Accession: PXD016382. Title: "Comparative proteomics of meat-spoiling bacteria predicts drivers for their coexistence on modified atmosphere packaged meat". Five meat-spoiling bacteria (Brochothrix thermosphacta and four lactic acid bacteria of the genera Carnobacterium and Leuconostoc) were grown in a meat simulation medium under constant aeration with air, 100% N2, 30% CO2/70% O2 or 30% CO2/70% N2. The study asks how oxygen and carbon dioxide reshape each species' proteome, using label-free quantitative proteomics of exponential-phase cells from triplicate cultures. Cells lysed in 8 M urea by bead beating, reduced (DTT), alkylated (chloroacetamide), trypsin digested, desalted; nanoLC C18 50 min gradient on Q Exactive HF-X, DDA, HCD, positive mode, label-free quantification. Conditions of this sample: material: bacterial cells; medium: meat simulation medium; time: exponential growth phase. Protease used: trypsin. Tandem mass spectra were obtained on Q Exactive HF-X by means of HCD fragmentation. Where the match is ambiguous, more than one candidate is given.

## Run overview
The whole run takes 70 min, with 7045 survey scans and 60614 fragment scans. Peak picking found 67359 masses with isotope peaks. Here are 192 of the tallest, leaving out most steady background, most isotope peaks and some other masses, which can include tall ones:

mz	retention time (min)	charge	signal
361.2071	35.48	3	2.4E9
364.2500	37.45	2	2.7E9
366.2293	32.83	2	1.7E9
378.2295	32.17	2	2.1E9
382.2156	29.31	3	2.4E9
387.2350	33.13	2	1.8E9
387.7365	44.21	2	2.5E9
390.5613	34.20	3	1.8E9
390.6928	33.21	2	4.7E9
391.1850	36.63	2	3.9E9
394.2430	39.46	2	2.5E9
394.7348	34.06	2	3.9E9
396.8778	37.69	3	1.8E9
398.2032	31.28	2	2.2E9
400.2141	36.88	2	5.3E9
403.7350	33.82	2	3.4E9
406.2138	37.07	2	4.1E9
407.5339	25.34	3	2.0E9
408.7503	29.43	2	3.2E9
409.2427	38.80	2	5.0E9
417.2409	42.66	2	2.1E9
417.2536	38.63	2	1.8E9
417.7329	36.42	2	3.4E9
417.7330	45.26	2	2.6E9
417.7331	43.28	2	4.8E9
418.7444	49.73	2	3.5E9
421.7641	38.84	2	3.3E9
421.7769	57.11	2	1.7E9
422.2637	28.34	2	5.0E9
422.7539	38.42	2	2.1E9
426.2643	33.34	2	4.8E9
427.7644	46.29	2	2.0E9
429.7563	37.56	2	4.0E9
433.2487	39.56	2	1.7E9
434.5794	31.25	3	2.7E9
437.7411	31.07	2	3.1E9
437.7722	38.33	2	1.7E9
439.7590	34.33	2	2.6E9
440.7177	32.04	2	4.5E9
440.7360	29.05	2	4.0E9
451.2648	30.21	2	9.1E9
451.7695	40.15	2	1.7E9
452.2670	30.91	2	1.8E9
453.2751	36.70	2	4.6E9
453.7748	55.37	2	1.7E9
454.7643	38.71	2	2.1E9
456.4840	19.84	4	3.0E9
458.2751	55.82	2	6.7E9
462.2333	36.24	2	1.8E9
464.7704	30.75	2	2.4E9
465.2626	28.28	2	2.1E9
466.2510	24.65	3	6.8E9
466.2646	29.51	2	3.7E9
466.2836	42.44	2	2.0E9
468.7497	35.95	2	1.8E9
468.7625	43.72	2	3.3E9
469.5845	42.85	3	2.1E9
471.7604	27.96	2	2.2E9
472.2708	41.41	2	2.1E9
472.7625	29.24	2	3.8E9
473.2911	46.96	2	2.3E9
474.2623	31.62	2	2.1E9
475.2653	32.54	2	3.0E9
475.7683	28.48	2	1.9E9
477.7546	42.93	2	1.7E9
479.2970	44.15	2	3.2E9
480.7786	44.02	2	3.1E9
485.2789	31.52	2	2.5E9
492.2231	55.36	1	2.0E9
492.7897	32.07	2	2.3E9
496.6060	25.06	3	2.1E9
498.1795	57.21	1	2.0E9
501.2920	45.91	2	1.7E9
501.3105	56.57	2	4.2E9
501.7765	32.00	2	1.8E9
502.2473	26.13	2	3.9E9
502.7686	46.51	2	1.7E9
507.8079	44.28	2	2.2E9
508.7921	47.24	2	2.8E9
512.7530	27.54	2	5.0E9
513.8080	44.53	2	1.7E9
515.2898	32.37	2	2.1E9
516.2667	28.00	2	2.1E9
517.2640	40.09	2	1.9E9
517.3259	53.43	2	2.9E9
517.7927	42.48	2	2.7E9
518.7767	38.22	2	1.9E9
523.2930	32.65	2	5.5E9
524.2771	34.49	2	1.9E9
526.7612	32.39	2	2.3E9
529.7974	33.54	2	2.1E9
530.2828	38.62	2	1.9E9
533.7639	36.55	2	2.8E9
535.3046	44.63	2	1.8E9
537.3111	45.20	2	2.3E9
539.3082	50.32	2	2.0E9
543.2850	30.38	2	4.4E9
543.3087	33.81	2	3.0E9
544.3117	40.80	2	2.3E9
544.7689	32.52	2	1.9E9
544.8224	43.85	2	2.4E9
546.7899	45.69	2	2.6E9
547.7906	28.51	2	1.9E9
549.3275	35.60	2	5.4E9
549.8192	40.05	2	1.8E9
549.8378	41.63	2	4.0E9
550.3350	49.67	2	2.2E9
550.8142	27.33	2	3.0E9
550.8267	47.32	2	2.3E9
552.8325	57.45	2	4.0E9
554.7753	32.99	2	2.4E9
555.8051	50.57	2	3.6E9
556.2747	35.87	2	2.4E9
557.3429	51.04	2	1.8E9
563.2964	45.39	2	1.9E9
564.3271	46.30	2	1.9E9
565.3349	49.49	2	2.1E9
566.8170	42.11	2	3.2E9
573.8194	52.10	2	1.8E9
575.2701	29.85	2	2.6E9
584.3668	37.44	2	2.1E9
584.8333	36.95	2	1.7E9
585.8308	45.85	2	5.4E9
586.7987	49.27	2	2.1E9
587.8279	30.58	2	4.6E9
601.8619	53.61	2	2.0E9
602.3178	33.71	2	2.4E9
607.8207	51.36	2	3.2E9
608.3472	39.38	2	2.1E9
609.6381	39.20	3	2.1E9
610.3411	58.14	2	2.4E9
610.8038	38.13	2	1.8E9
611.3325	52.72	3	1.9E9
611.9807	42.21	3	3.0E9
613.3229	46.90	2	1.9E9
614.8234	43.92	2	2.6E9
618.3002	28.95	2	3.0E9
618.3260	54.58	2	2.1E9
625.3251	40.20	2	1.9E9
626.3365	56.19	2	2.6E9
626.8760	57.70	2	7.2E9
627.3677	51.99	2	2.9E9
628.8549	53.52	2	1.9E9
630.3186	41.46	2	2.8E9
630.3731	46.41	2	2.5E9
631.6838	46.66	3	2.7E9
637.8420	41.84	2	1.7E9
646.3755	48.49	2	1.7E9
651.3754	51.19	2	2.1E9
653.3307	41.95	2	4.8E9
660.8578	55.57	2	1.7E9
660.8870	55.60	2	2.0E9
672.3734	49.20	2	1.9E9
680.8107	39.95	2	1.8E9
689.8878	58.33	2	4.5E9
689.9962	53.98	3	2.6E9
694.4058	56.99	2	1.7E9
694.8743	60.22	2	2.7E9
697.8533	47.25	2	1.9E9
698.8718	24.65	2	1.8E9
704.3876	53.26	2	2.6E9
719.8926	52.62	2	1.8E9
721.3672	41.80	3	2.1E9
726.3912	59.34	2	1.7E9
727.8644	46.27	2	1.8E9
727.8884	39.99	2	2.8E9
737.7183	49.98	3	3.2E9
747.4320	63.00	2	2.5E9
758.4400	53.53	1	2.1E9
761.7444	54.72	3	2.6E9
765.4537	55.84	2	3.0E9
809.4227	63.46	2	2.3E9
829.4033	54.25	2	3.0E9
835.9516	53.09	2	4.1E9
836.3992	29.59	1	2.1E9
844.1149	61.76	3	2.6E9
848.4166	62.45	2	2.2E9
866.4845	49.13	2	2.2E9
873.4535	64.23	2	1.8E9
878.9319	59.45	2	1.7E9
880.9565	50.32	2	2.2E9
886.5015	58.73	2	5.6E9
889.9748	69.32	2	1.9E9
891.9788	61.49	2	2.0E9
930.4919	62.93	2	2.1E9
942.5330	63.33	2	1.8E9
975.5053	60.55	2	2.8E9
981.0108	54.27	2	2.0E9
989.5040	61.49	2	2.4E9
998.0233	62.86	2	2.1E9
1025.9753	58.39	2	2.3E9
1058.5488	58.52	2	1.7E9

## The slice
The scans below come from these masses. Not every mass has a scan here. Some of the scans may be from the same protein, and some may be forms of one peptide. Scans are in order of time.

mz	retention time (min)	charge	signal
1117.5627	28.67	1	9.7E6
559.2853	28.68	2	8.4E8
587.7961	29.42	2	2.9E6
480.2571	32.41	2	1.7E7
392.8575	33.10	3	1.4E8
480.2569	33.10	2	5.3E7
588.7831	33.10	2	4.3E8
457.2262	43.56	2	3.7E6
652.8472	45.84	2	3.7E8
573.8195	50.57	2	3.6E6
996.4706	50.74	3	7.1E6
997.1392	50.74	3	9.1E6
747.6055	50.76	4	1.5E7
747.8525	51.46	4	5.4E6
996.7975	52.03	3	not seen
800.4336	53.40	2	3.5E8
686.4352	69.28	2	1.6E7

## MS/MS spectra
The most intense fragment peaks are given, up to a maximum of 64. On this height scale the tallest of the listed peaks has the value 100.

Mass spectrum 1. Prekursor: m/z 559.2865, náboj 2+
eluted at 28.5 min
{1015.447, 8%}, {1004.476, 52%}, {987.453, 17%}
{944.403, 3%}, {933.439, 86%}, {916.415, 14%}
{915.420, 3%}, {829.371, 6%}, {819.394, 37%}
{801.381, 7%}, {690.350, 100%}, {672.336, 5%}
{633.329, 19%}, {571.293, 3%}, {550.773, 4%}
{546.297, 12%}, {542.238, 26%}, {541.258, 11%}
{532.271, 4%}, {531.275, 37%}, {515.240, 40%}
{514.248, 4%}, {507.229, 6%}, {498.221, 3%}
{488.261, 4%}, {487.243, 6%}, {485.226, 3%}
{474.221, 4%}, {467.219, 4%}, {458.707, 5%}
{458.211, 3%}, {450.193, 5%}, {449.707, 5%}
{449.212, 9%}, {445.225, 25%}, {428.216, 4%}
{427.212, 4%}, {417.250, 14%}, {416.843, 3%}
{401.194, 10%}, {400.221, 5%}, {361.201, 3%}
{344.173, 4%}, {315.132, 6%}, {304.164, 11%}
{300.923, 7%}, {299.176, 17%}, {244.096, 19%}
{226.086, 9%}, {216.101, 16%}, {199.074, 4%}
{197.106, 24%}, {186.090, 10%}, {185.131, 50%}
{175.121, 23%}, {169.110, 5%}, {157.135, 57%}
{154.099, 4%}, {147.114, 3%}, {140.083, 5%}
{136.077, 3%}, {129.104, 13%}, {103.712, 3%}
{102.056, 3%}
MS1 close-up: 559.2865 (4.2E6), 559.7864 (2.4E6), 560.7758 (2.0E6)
Assignments:
175.121 y(1) +R
304.164 y(2) +E
417.250 y(3) +I
546.297 y(4) +E
633.329 y(5) +S
690.350 y(6) +G
819.394 y(7) +E
933.439 y(8) +N
467.219 y(8)^2+
1004.476 y(9) +A
185.131 b(2) +IA
299.176 b(3) +N
428.216 b(4) +E
400.221 y(3)-17
672.336 y(6)-18
801.381 y(7)-18
401.194 y(7)-18^2+
915.420 y(8)-18
916.415 y(8)-17
458.707 y(8)-17^2+
987.453 y(9)-17
157.135 a(2)
550.773 precursor-17^2+
186.090 internal AN
216.101 internal NE-28
226.086 internal NE-18
244.096 internal NE
315.132 internal ANE
102.056 Imm-E
Sequence: IANEGSEIER
Est. probability: 99%

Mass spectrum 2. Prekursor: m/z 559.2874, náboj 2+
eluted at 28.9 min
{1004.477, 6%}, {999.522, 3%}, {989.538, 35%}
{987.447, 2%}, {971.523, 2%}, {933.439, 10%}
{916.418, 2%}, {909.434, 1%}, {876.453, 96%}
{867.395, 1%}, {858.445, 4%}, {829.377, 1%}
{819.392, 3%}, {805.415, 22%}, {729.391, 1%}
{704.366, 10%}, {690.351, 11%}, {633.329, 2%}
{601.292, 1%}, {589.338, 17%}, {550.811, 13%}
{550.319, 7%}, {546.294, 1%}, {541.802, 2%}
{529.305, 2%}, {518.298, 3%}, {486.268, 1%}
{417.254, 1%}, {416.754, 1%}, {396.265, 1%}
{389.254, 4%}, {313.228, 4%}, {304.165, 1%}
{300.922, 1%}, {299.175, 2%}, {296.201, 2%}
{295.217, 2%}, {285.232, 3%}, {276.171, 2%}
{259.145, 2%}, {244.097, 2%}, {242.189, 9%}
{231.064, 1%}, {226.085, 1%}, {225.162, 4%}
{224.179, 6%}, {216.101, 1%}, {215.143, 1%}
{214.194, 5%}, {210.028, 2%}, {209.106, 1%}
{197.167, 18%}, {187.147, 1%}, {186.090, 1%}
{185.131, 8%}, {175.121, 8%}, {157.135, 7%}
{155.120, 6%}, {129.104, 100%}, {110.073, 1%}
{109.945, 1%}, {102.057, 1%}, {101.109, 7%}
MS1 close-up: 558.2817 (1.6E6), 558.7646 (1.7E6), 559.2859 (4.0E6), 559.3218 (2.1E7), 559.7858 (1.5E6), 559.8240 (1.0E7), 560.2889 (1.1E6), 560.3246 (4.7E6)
The same precursor as scan 1 and at about the same time. The peaks in common include that scan's y(2), y(3), y(4), y(5), y(6), y(7), y(8) and y(9).
Assignments:
175.121 y(1) +R
304.165 y(2) +E
417.254 y(3) +I
546.294 y(4) +E
633.329 y(5) +S
690.351 y(6) +G
819.392 y(7) +E
933.439 y(8) +N
1004.477 y(9) +A
185.131 b(2) +IA
299.175 b(3) +N
916.418 y(8)-17
987.447 y(9)-17
157.135 a(2)
102.057 Imm-E
Sequence: IANEGSEIER
Est. probability: 90%
Probable co-eluting peptide: KIATDAEITR [z=2] - b(2) 242.189, y(2) 276.171, b(3) 313.228, y(3) 389.254, y(4) 518.298, b(5) 529.305, y(5) 589.338, y(6) 704.366, b(7) 729.391, y(7) 805.415, y(8) 876.453, y(9) 989.538

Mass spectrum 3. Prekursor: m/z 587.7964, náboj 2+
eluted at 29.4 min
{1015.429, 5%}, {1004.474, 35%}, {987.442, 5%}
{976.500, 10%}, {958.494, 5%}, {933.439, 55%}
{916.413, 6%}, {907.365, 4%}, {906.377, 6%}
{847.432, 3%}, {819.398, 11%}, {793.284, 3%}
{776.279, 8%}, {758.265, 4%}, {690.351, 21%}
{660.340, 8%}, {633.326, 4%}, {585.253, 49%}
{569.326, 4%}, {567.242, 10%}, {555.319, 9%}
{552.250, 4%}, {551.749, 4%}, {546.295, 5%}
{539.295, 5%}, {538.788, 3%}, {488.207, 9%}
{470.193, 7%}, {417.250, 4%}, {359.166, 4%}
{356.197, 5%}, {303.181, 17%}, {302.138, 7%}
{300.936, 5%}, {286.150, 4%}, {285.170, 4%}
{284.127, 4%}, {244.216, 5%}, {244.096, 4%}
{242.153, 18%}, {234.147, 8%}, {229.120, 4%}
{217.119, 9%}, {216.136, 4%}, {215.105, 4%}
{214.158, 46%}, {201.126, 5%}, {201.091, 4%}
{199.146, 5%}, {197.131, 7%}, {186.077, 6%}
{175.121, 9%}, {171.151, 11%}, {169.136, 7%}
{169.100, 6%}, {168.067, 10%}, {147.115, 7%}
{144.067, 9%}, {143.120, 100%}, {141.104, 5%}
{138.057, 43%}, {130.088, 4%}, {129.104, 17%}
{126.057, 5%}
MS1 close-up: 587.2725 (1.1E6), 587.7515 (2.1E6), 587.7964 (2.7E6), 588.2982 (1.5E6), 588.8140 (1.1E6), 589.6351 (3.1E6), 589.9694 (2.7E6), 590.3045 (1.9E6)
Compared with scan 2, the neutral mass is about 57.02 Da heavier. Recurring here: scan 2's y(1), y(3), y(4), y(5), y(6), y(7), y(8) and y(9). Moved by the same mass: scan 2's b(2) to 242.153, b(3) to 356.197.
Assignments:
175.121 y(1) +R
417.250 y(3) +IE
546.295 y(4) +E
633.326 y(5) +S
690.351 y(6) +G
819.398 y(7) +E
933.439 y(8) +N
1004.474 y(9) +A
242.153 b(2) +(+57.02)-IA
356.197 b(3) +N
916.413 y(8)-17
987.442 y(9)-17
143.120 a(1)
214.158 a(2)
244.096 internal NE
Sequence: (+57.02)-IANEGSEIER
Est. probability: 80%

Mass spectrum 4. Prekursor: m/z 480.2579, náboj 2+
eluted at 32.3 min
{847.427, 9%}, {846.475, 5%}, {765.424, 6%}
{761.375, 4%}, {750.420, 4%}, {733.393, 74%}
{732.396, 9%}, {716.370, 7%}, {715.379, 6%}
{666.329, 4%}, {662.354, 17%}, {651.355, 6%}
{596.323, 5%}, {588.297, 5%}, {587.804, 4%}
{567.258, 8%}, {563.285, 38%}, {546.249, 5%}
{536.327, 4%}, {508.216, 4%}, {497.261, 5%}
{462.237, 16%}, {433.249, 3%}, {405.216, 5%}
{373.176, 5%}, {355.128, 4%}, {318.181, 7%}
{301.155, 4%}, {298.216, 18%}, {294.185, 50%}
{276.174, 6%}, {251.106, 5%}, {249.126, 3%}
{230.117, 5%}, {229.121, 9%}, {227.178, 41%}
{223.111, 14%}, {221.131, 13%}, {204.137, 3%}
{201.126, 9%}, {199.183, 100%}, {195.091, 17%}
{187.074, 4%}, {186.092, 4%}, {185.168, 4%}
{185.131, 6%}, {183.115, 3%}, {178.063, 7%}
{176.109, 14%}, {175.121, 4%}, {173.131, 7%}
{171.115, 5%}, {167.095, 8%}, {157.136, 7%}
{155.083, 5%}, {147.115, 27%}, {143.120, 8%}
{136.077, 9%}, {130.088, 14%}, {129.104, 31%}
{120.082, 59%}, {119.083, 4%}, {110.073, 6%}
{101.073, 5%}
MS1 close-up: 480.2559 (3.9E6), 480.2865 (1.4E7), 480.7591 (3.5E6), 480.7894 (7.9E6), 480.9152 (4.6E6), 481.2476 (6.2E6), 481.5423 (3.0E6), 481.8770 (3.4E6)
Assignments:
147.115 y(1) +K
294.185 y(2) +F
765.424 y(7)
195.091 b(2) +GH
567.258 b(6)
666.329 b(7) +V
129.104 y(1)-18
130.088 y(1)-17
276.174 y(2)-18
167.095 a(2)
373.176 internal N(+0.98)SVA
110.073 Imm-H
120.082 Imm-F
Sequence: GHN(+0.98)SVAVFK
Est. probability: 95%

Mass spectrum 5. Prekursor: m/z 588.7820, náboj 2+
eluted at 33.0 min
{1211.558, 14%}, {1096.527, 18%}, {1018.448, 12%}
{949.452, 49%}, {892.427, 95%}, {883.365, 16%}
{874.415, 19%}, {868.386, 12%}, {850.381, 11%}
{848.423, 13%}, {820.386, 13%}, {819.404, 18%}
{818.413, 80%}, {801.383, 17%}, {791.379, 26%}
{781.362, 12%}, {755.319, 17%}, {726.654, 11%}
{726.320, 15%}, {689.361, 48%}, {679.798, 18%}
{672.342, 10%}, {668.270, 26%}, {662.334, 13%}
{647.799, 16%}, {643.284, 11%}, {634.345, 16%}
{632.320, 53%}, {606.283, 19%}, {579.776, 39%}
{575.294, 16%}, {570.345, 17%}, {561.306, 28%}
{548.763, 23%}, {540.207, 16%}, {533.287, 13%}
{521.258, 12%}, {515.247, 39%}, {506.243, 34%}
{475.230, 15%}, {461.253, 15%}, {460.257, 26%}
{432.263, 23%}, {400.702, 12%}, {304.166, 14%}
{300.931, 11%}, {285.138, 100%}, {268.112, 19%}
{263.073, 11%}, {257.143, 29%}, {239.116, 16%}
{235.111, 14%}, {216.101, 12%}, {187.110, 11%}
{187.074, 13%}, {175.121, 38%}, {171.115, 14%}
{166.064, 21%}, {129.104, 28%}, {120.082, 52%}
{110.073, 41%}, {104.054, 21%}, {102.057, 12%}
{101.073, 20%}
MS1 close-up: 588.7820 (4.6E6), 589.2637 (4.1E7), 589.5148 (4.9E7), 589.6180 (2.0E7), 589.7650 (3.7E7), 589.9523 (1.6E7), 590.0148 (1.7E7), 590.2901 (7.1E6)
Assignments:
175.121 y(1) +R
533.287 y(5)
662.334 y(6) +E
791.379 y(7) +E
892.427 y(8) +T
515.247 y(9)^2+ +H
285.138 b(2) +FH
874.415 y(8)-18
506.243 y(9)-18^2+
257.143 a(2)
579.776 precursor-18^2+
102.057 Imm-E
110.073 Imm-H
120.082 Imm-F
Sequence: FHTEEGFGPR
Est. probability: 99%
Probable co-eluting peptide: IGETHDGASQMDFM(+15.99)EQEKER [z=4] - b(2) 171.115, y(2) 304.166, y(3) 432.263, y(4) 561.306, b(8) 781.362, y(6) 818.413, b(9) 868.386

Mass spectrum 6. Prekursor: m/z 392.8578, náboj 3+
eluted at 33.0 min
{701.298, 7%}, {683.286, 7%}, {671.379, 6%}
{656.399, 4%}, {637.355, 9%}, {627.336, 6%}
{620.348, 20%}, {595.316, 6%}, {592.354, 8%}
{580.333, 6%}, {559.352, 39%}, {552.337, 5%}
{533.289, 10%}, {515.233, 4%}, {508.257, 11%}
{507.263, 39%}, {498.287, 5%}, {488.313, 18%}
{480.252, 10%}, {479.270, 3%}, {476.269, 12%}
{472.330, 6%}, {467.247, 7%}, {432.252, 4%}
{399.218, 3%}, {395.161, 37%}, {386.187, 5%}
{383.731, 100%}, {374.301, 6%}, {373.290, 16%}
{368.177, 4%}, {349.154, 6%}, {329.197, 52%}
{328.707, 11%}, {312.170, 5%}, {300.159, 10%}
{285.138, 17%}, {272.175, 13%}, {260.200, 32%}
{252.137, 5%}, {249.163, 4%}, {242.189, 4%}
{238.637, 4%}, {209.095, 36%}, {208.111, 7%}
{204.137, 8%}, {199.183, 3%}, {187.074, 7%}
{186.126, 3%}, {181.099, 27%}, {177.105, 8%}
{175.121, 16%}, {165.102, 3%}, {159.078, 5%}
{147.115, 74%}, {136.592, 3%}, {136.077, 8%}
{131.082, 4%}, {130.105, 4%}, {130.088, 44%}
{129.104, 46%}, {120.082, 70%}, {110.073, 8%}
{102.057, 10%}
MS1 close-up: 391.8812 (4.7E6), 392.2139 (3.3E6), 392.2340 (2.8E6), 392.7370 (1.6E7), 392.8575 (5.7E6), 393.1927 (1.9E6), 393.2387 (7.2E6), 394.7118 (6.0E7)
Same neutral mass as scan 5, in a different charge state and at about the same time. The peaks in common include scan 5's b(2), y(1) and y(5).
Assignments:
175.121 y(1) +R
272.175 y(2) +P
136.592 y(2)^2+
329.197 y(3) +G
165.102 y(3)^2+
476.269 y(4) +F
238.637 y(4)^2+
533.289 y(5) +G
285.138 b(2) +FH
386.187 b(3) +T
515.233 b(4) +E
701.298 b(6) +EG
312.170 y(3)-17
368.177 b(3)-18
683.286 b(6)-18
102.057 Imm-E
110.073 Imm-H
120.082 Imm-F
Sequence: FHTEEGFGPR
Est. probability: 99%

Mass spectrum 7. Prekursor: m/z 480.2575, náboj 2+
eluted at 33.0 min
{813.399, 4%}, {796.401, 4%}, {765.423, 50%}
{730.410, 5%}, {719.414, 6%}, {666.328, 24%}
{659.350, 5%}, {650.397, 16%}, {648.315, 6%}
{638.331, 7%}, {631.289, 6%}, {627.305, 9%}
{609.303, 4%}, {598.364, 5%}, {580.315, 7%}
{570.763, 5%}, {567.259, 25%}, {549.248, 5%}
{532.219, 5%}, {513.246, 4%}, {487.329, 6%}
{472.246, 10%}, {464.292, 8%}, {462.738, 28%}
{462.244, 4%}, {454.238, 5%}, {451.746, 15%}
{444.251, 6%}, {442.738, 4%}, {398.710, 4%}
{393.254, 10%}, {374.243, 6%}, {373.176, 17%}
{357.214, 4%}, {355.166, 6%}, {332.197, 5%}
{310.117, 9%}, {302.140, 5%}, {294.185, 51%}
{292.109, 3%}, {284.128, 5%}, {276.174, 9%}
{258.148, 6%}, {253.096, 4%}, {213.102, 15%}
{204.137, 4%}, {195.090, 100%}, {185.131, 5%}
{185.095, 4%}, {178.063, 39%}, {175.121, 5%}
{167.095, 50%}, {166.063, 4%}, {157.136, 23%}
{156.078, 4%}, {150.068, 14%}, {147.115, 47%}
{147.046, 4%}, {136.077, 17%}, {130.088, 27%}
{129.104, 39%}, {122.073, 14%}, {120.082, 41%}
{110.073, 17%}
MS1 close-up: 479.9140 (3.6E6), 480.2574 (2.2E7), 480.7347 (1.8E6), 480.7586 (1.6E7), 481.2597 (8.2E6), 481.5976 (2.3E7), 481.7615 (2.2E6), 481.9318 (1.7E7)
Same precursor as scan 4. The peaks in common include that scan's b(2), b(6), b(7), y(1), y(2) and y(7).
Assignments:
147.115 y(1) +K
294.185 y(2) +F
393.254 y(3) +V
464.292 y(4) +A
650.397 y(6) +SV
765.423 y(7) +N(+0.98)
451.746 y(8)^2+ +H
195.090 b(2) +GH
310.117 b(3) +N(+0.98)
567.259 b(6) +SVA
666.328 b(7) +V
813.399 b(8) +F
129.104 y(1)-18
130.088 y(1)-17
276.174 y(2)-18
442.738 y(8)-18^2+
292.109 b(3)-18
549.248 b(6)-18
648.315 b(7)-18
167.095 a(2)
638.331 a(7)
253.096 internal HN(+0.98)
258.148 internal SVA
284.128 internal N(+0.98)SV-18
302.140 internal N(+0.98)SV
373.176 internal N(+0.98)SVA
110.073 Imm-H
120.082 Imm-F
Sequence: GHN(+0.98)SVAVFK
Est. probability: 99%

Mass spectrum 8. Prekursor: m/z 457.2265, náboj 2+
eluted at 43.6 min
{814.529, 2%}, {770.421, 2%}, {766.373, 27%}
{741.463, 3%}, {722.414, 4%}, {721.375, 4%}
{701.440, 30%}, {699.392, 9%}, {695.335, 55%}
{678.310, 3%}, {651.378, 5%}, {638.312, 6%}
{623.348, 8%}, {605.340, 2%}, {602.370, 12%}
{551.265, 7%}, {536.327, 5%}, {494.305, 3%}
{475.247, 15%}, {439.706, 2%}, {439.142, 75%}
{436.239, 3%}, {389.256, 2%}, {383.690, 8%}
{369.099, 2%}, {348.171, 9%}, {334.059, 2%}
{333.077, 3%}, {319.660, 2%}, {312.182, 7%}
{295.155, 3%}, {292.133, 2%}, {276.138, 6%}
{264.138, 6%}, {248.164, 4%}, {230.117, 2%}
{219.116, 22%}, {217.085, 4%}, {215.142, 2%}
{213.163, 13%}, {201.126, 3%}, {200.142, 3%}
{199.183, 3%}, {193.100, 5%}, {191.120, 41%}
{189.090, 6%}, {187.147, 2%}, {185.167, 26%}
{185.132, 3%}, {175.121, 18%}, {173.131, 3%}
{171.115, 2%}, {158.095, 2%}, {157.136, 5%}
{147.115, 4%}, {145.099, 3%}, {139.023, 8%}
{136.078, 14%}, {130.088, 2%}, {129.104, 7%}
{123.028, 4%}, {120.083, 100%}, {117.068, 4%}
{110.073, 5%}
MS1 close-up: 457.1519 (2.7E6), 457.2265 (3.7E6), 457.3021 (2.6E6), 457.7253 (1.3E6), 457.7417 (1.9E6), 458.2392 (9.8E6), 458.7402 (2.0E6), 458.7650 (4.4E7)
Assignments:
175.121 y(1) +R
312.182 y(2) +H
475.247 y(3) +Y
638.312 y(4) +Y
319.660 y(4)^2+
695.335 y(5) +G
348.171 y(5)^2+
766.373 y(6) +A
383.690 y(6)^2+
219.116 b(2) +FA
276.138 b(3) +G
158.095 y(1)-17
295.155 y(2)-17
678.310 y(5)-17
191.120 a(2)
292.133 internal AGY
110.073 Imm-H
120.083 Imm-F
136.078 Imm-Y
Sequence: FAGYYHR
Est. probability: 99%

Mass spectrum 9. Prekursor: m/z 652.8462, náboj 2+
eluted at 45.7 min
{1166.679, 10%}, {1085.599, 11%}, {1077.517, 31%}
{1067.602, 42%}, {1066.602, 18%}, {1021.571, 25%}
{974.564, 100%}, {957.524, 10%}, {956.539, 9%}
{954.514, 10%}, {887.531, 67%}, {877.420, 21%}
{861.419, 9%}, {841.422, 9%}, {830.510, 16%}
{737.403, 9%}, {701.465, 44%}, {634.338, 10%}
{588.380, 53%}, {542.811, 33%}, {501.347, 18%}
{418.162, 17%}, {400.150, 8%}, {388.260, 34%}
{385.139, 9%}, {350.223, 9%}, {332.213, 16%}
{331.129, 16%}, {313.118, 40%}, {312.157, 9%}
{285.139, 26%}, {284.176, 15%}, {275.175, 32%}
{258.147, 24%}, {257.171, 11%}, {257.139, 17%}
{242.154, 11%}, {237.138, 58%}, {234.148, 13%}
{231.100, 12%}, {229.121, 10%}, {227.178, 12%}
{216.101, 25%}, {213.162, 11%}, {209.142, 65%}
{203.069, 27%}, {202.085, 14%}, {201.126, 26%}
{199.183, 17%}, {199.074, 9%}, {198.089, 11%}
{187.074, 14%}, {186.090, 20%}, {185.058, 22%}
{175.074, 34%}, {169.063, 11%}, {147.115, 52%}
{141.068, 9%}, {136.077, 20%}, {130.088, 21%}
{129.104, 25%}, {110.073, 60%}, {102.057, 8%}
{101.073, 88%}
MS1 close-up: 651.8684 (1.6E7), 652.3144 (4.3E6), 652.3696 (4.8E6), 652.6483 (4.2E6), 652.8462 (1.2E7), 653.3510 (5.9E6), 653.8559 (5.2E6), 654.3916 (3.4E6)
Assignments:
147.115 y(1) +K
275.175 y(2) +Q
388.260 y(3) +L
501.347 y(4) +L
588.380 y(5) +S
701.465 y(6) +L
830.510 y(7) +E
887.531 y(8) +G
974.564 y(9) +S
203.069 b(2) +DS
331.129 b(3) +Q
418.162 b(4) +S
129.104 y(1)-18
130.088 y(1)-17
258.147 y(2)-17
1085.599 y(10)-17
542.811 y(10)-18^2+
185.058 b(2)-18
313.118 b(3)-18
400.150 b(4)-18
175.074 a(2)
169.063 internal GE-18
187.074 internal GE
198.089 internal SQ-18
199.183 internal LL-28
201.126 internal LS
216.101 internal SQ
227.178 internal LL
242.154 internal LQ
101.073 Imm-Q
102.057 Imm-E
Sequence: DSQSGELSLLQK
Est. probability: 99%

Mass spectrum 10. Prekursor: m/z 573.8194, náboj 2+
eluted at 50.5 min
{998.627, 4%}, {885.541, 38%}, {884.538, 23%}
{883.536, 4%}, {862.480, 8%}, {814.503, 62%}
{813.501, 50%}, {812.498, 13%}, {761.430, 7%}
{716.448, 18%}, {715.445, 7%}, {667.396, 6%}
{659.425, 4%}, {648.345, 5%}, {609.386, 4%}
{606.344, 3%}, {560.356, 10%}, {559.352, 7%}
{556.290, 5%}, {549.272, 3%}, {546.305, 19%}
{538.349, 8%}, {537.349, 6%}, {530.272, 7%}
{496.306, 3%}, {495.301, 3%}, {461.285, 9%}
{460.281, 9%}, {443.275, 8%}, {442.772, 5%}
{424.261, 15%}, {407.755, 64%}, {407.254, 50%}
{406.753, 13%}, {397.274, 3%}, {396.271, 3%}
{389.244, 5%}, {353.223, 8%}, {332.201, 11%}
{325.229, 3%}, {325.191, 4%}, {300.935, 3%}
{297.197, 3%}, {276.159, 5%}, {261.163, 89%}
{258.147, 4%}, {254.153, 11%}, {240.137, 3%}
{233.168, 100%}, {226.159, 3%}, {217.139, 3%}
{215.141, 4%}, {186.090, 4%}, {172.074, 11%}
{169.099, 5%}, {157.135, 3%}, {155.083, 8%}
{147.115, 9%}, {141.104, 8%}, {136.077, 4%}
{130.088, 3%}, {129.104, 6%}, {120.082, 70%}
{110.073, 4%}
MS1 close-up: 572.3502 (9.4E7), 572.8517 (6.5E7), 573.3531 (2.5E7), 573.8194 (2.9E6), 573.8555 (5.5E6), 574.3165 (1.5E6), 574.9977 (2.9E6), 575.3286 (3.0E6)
Assignments:
147.115 y(1) +K
549.272 y(4) +DTW
648.345 y(5) +V
761.430 y(6) +L
862.480 y(7) +T
172.074 b(2) +GN
129.104 y(1)-18
130.088 y(1)-17
Sequence: GNLTLVDTWK
Est. probability: 80%

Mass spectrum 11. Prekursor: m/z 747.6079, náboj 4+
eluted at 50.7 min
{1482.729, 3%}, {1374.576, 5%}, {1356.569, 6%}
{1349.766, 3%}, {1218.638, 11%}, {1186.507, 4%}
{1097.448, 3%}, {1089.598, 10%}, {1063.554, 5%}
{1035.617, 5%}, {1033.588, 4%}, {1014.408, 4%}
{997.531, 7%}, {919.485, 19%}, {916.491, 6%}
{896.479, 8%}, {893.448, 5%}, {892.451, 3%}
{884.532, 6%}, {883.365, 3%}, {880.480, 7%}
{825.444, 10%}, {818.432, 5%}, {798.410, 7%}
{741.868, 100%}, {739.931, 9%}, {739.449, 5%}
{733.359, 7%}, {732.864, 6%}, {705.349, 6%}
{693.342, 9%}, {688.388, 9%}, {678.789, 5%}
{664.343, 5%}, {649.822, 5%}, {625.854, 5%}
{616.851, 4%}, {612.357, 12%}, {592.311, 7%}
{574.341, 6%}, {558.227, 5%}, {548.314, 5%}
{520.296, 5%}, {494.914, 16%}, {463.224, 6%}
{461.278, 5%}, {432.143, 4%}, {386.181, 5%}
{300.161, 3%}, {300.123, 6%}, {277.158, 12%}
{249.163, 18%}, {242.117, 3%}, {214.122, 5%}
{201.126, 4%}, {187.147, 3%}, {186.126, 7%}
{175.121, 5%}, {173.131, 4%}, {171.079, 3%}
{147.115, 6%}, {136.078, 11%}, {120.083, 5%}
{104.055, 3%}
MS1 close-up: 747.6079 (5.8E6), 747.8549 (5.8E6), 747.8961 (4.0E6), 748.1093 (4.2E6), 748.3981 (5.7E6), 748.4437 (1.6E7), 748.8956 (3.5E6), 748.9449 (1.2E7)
Assignments:
175.121 y(1) +R
574.341 y(6)
688.388 y(7) +N
825.444 y(8) +H
896.479 y(9) +A
997.531 y(10) +T
592.311 y(11)^2+ +W
649.822 y(12)^2+ +D
693.342 y(13)^2+ +S
1482.729 y(14) +P
741.868 y(14)^2+
494.914 y(14)^3+
798.410 y(15)^2+ +I
892.451 y(17)^2+ +ST
732.864 y(14)-18^2+
733.359 y(14)-17^2+
883.365 b(8)-18
1014.408 b(9)-18
1186.507 b(11)-18
1374.576 b(13)-18
300.123 internal PSD
104.055 Imm-M
120.083 Imm-F
Sequence: EDGSFEHVMTASTIPSDWTAHNGSAALR
Est. probability: 90%
Probable co-eluting peptide: RNDLIPNLVNTVK [z=2] - y(1) 147.115, b(3) 386.181, y(4) 461.278, b(5) 612.357, y(8) 884.532, b(12) 1349.766

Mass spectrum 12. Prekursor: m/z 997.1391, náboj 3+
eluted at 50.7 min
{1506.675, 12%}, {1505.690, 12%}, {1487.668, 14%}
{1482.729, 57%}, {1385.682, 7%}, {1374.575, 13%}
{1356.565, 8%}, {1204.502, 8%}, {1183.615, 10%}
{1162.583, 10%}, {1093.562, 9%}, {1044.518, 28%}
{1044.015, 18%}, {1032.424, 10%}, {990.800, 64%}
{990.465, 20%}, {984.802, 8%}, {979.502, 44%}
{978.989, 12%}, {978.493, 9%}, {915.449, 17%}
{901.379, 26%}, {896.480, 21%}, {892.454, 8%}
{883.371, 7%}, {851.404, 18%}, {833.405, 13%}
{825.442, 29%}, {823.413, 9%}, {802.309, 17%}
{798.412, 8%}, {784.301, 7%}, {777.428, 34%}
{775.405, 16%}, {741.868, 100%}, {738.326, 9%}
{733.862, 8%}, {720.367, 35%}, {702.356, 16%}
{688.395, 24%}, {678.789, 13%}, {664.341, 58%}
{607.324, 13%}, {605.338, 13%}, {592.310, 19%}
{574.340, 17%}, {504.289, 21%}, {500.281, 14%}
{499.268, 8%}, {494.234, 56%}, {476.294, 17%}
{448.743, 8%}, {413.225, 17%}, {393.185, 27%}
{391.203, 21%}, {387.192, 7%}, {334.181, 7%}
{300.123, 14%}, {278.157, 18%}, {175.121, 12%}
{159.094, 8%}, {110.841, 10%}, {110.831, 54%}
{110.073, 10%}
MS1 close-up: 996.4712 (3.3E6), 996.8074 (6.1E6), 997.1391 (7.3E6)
Assignments:
175.121 y(1) +R
574.340 y(6)
825.442 y(8) +HN
413.225 y(8)^2+
896.480 y(9) +A
448.743 y(9)^2+
499.268 y(10)^2+ +T
1183.615 y(11) +W
592.310 y(11)^2+
1385.682 y(13) +SD
1482.729 y(14) +P
741.868 y(14)^2+
798.412 y(15)^2+ +I
892.454 y(17)^2+ +ST
978.493 y(19)^2+ +TA
1044.015 y(20)^2+ +M
802.309 b(7)
901.379 b(8) +V
1032.424 b(9) +M
1204.502 b(11) +TA
1505.690 b(14) +STI
784.301 b(7)-18
883.371 b(8)-18
1374.575 b(13)-18
1487.668 b(14)-18
990.465 precursor-18^3+
990.800 precursor-17^3+
300.123 internal PSD
110.073 Imm-H
159.094 Imm-W
978.989 y(19)^2+ iso1
1044.518 y(20)^2+ iso1
Sequence: EDGSFEHVMTASTIPSDWTAHNGSAALR picked at isotope +2
Est. probability: 90%

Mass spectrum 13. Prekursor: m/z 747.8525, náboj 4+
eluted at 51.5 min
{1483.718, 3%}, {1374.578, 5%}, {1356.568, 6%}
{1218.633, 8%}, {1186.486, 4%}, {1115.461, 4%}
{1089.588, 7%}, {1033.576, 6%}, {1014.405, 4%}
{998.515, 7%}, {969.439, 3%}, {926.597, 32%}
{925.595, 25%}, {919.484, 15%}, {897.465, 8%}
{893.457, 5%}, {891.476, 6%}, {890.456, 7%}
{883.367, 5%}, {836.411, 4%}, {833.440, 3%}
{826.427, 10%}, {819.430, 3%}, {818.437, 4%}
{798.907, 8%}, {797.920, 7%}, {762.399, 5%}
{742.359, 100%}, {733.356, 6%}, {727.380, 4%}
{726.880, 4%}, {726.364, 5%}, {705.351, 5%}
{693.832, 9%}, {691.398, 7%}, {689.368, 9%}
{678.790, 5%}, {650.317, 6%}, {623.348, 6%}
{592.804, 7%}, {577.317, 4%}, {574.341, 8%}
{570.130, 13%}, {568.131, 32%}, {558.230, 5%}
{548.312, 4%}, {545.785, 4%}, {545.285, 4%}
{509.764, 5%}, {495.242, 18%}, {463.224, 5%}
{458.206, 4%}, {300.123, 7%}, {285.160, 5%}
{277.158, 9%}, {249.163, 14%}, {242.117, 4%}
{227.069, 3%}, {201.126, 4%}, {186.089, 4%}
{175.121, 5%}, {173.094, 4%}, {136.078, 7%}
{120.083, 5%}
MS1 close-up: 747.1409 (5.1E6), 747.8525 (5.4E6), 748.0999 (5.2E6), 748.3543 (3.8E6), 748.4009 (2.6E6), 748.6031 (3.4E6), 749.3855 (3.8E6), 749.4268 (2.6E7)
Compared with scan 11, this peptide measures about 0.98 Da heavier. Recurring here: that scan's y(1) and y(6). Moved by the same mass, divided by the ion's charge: that scan's y(7) to 689.368, y(8) to 826.427, y(9) to 897.465, y(10) to 998.515, y(11)^2+ to 592.804.
Assignments:
175.121 y(1) +R
574.341 y(6)
689.368 y(7) +N(+0.98)
826.427 y(8) +H
897.465 y(9) +A
998.515 y(10) +T
592.804 y(11)^2+ +W
650.317 y(12)^2+ +D
693.832 y(13)^2+ +S
1483.718 y(14) +P
742.359 y(14)^2+
495.242 y(14)^3+
798.907 y(15)^2+ +I
733.356 y(14)-18^2+
227.069 b(2)-18
883.367 b(8)-18
1014.405 b(9)-18
1115.461 b(10)-18
558.230 b(10)-18^2+
1374.578 b(13)-18
173.094 internal TA
300.123 internal PSD
120.083 Imm-F
Sequence: EDGSFEHVMTASTIPSDWTAHN(+0.98)GSAALR
Est. probability: 90%

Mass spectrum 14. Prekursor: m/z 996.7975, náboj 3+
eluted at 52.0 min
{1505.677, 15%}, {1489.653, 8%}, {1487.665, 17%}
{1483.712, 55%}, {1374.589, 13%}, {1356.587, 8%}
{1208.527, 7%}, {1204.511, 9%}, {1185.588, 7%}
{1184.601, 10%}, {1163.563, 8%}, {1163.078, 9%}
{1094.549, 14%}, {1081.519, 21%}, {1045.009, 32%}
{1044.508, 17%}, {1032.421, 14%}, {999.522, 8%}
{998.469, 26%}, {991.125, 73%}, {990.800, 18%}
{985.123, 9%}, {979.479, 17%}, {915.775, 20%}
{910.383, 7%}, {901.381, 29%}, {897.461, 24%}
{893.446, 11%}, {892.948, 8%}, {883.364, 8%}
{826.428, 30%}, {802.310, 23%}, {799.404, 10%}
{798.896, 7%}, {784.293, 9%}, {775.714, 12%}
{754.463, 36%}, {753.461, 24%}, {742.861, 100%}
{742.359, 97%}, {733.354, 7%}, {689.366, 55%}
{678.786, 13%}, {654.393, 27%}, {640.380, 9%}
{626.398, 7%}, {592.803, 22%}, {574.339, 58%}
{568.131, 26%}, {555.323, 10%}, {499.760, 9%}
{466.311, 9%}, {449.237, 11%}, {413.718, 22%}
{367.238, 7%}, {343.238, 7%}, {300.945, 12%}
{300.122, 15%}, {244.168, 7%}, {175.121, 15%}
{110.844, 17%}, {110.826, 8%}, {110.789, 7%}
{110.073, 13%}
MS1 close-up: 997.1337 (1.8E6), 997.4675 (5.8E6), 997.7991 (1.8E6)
The same neutral mass as scan 13, in a different charge state. Shared peaks include scan 13's y(6), y(7), y(8), y(9), y(11)^2+, y(14), y(14)^2+ and y(15)^2+.
Assignments:
175.121 y(1) +R
574.339 y(6)
689.366 y(7) +N(+0.98)
826.428 y(8) +H
413.718 y(8)^2+
897.461 y(9) +A
449.237 y(9)^2+
499.760 y(10)^2+ +T
1184.601 y(11) +W
592.803 y(11)^2+
1483.712 y(14) +PSD
742.359 y(14)^2+
798.896 y(15)^2+ +I
892.948 y(17)^2+ +ST
1044.508 y(20)^2+ +MTA
802.310 b(7)
901.381 b(8) +V
1032.421 b(9) +M
1204.511 b(11) +TA
1505.677 b(14) +STI
733.354 y(14)-18^2+
784.293 b(7)-18
883.364 b(8)-18
1374.589 b(13)-18
1487.665 b(14)-18
990.800 precursor-18^3+
991.125 precursor-17^3+
300.122 internal PSD
110.073 Imm-H
742.861 y(14)^2+ iso1
799.404 y(15)^2+ iso1
893.446 y(17)^2+ iso1
1045.009 y(20)^2+ iso1
Sequence: EDGSFEHVMTASTIPSDWTAHN(+0.98)GSAALR
Est. probability: 90%

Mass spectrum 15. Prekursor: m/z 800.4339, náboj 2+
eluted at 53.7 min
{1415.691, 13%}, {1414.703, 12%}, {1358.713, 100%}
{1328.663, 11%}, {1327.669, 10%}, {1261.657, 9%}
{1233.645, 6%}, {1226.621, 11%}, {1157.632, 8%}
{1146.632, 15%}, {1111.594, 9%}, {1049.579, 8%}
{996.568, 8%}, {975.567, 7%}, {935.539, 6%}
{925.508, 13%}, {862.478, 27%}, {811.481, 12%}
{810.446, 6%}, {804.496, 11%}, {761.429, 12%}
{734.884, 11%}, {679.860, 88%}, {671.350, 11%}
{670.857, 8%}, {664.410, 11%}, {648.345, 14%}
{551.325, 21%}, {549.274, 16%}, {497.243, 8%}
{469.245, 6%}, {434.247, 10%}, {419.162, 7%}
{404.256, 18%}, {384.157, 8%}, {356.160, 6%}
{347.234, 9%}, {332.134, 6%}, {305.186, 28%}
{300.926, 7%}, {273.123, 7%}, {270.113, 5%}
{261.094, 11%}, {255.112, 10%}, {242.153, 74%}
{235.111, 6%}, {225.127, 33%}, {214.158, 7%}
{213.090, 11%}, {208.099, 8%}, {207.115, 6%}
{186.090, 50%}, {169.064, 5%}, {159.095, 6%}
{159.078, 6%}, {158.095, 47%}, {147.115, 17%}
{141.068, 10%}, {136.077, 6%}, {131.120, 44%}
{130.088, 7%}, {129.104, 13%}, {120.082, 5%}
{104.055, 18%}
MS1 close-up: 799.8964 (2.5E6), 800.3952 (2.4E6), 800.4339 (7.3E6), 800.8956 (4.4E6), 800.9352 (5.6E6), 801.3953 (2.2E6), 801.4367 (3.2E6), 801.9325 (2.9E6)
Assignments:
147.115 y(1) +K
434.247 y(3) +TW
549.274 y(4) +D
648.345 y(5) +V
761.429 y(6) +L
862.478 y(7) +T
975.567 y(8) +L
1146.632 y(10) +GN
1261.657 y(11) +D
1358.713 y(12) +P
679.860 y(12)^2+
242.153 b(2) +IQ
129.104 y(1)-18
130.088 y(1)-17
670.857 y(12)-18^2+
671.350 y(12)-17^2+
734.884 y(13)-18^2+
225.127 b(2)-17
214.158 a(2)
213.090 internal PD
270.113 internal PDG
384.157 internal PDGN
497.243 internal PDGNL
159.095 Imm-W
Sequence: IQPDGNLTLVDTWK
Est. probability: 99%
Probable co-eluting peptide: NASTDDANFLFVGTK [z=2] - b(2) 186.090, b(3) 273.123, y(3) 305.186, y(4) 404.256, y(5) 551.325, y(6) 664.410, y(7) 811.481, y(9) 996.568, y(10) 1111.594, y(11) 1226.621, y(12) 1327.669, y(13) 1414.703

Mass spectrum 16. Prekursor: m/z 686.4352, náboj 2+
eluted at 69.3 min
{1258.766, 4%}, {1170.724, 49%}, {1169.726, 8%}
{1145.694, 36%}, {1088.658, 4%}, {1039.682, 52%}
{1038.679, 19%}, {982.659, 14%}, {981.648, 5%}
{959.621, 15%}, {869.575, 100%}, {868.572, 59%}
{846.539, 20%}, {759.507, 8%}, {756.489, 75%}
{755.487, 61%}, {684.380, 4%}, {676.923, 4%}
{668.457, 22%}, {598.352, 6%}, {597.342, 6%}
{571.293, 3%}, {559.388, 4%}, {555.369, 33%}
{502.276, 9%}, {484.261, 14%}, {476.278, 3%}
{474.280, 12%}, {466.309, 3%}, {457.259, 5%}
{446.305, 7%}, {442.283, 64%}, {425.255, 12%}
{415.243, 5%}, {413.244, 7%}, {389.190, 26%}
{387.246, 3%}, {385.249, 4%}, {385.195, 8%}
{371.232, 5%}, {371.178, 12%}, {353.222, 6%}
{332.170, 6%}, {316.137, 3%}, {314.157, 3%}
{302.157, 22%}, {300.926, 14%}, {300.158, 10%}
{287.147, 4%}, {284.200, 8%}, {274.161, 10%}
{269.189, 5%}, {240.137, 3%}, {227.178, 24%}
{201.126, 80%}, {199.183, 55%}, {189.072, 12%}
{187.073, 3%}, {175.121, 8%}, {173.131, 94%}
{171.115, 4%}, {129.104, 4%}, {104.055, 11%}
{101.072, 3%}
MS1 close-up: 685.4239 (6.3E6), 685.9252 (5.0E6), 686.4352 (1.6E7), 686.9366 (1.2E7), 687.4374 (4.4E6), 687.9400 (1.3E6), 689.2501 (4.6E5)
Assignments:
446.305 y(4)
559.388 y(5) +L
759.507 y(7) +SL
846.539 y(8) +S
959.621 y(9) +L
1145.694 y(11) +GE
1258.766 y(12) +L
227.178 b(2) +LL
284.200 b(3) +G
413.244 b(4) +E
129.104 y(1)-18
199.183 a(2)
385.249 a(4)
Sequence: LLGELSSLLSVLK
Est. probability: 95%

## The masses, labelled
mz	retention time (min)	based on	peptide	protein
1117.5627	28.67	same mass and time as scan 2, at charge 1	IANEGSEIER	6-phosphogluconolactonase (A0A9Q3SXU9)
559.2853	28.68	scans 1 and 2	IANEGSEIER	6-phosphogluconolactonase (A0A9Q3SXU9)
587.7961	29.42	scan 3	(+57.02)-IANEGSEIER (uncertain)	6-phosphogluconolactonase (A0A9Q3SXU9), if the peptide is right
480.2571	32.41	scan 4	GHN(+0.98)SVAVFK	6-phosphogluconolactonase (A0A9Q3SXU9)
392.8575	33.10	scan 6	FHTEEGFGPR	6-phosphogluconolactonase (A0A9Q3SXU9)
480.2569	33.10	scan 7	GHN(+0.98)SVAVFK	6-phosphogluconolactonase (A0A9Q3SXU9)
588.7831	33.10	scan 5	FHTEEGFGPR	6-phosphogluconolactonase (A0A9Q3SXU9)
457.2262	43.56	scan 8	FAGYYHR	6-phosphogluconolactonase (A0A9Q3SXU9)
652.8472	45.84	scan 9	DSQSGELSLLQK	6-phosphogluconolactonase (A0A9Q3SXU9)
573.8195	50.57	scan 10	GNLTLVDTWK (uncertain)	6-phosphogluconolactonase (A0A9Q3SXU9), if the peptide is right
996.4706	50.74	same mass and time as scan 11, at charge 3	EDGSFEHVMTASTIPSDWTAHNGSAALR	6-phosphogluconolactonase (A0A9Q3SXU9)
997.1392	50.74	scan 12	EDGSFEHVMTASTIPSDWTAHNGSAALR picked at isotope +2	6-phosphogluconolactonase (A0A9Q3SXU9)
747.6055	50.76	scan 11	EDGSFEHVMTASTIPSDWTAHNGSAALR	6-phosphogluconolactonase (A0A9Q3SXU9)
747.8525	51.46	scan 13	EDGSFEHVMTASTIPSDWTAHN(+0.98)GSAALR	6-phosphogluconolactonase (A0A9Q3SXU9)
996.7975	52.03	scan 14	EDGSFEHVMTASTIPSDWTAHN(+0.98)GSAALR	6-phosphogluconolactonase (A0A9Q3SXU9)
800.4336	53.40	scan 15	IQPDGNLTLVDTWK	6-phosphogluconolactonase (A0A9Q3SXU9)
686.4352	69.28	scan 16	LLGELSSLLSVLK	6-phosphogluconolactonase (A0A9Q3SXU9)

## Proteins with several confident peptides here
- Scans 1, 2, 4, 5, 6, 7, 8, 9, 11, 12, 13, 14, 15 and 16: 8 peptides of 6-phosphogluconolactonase (C122C_0297, A0A9Q3SXU9). These scans cover residues 102-108, 116-129, 182-191, 204-216, 220-247, 261-279 and 318-329 of its 343 residues. Scans 3 and 10 may belong here too.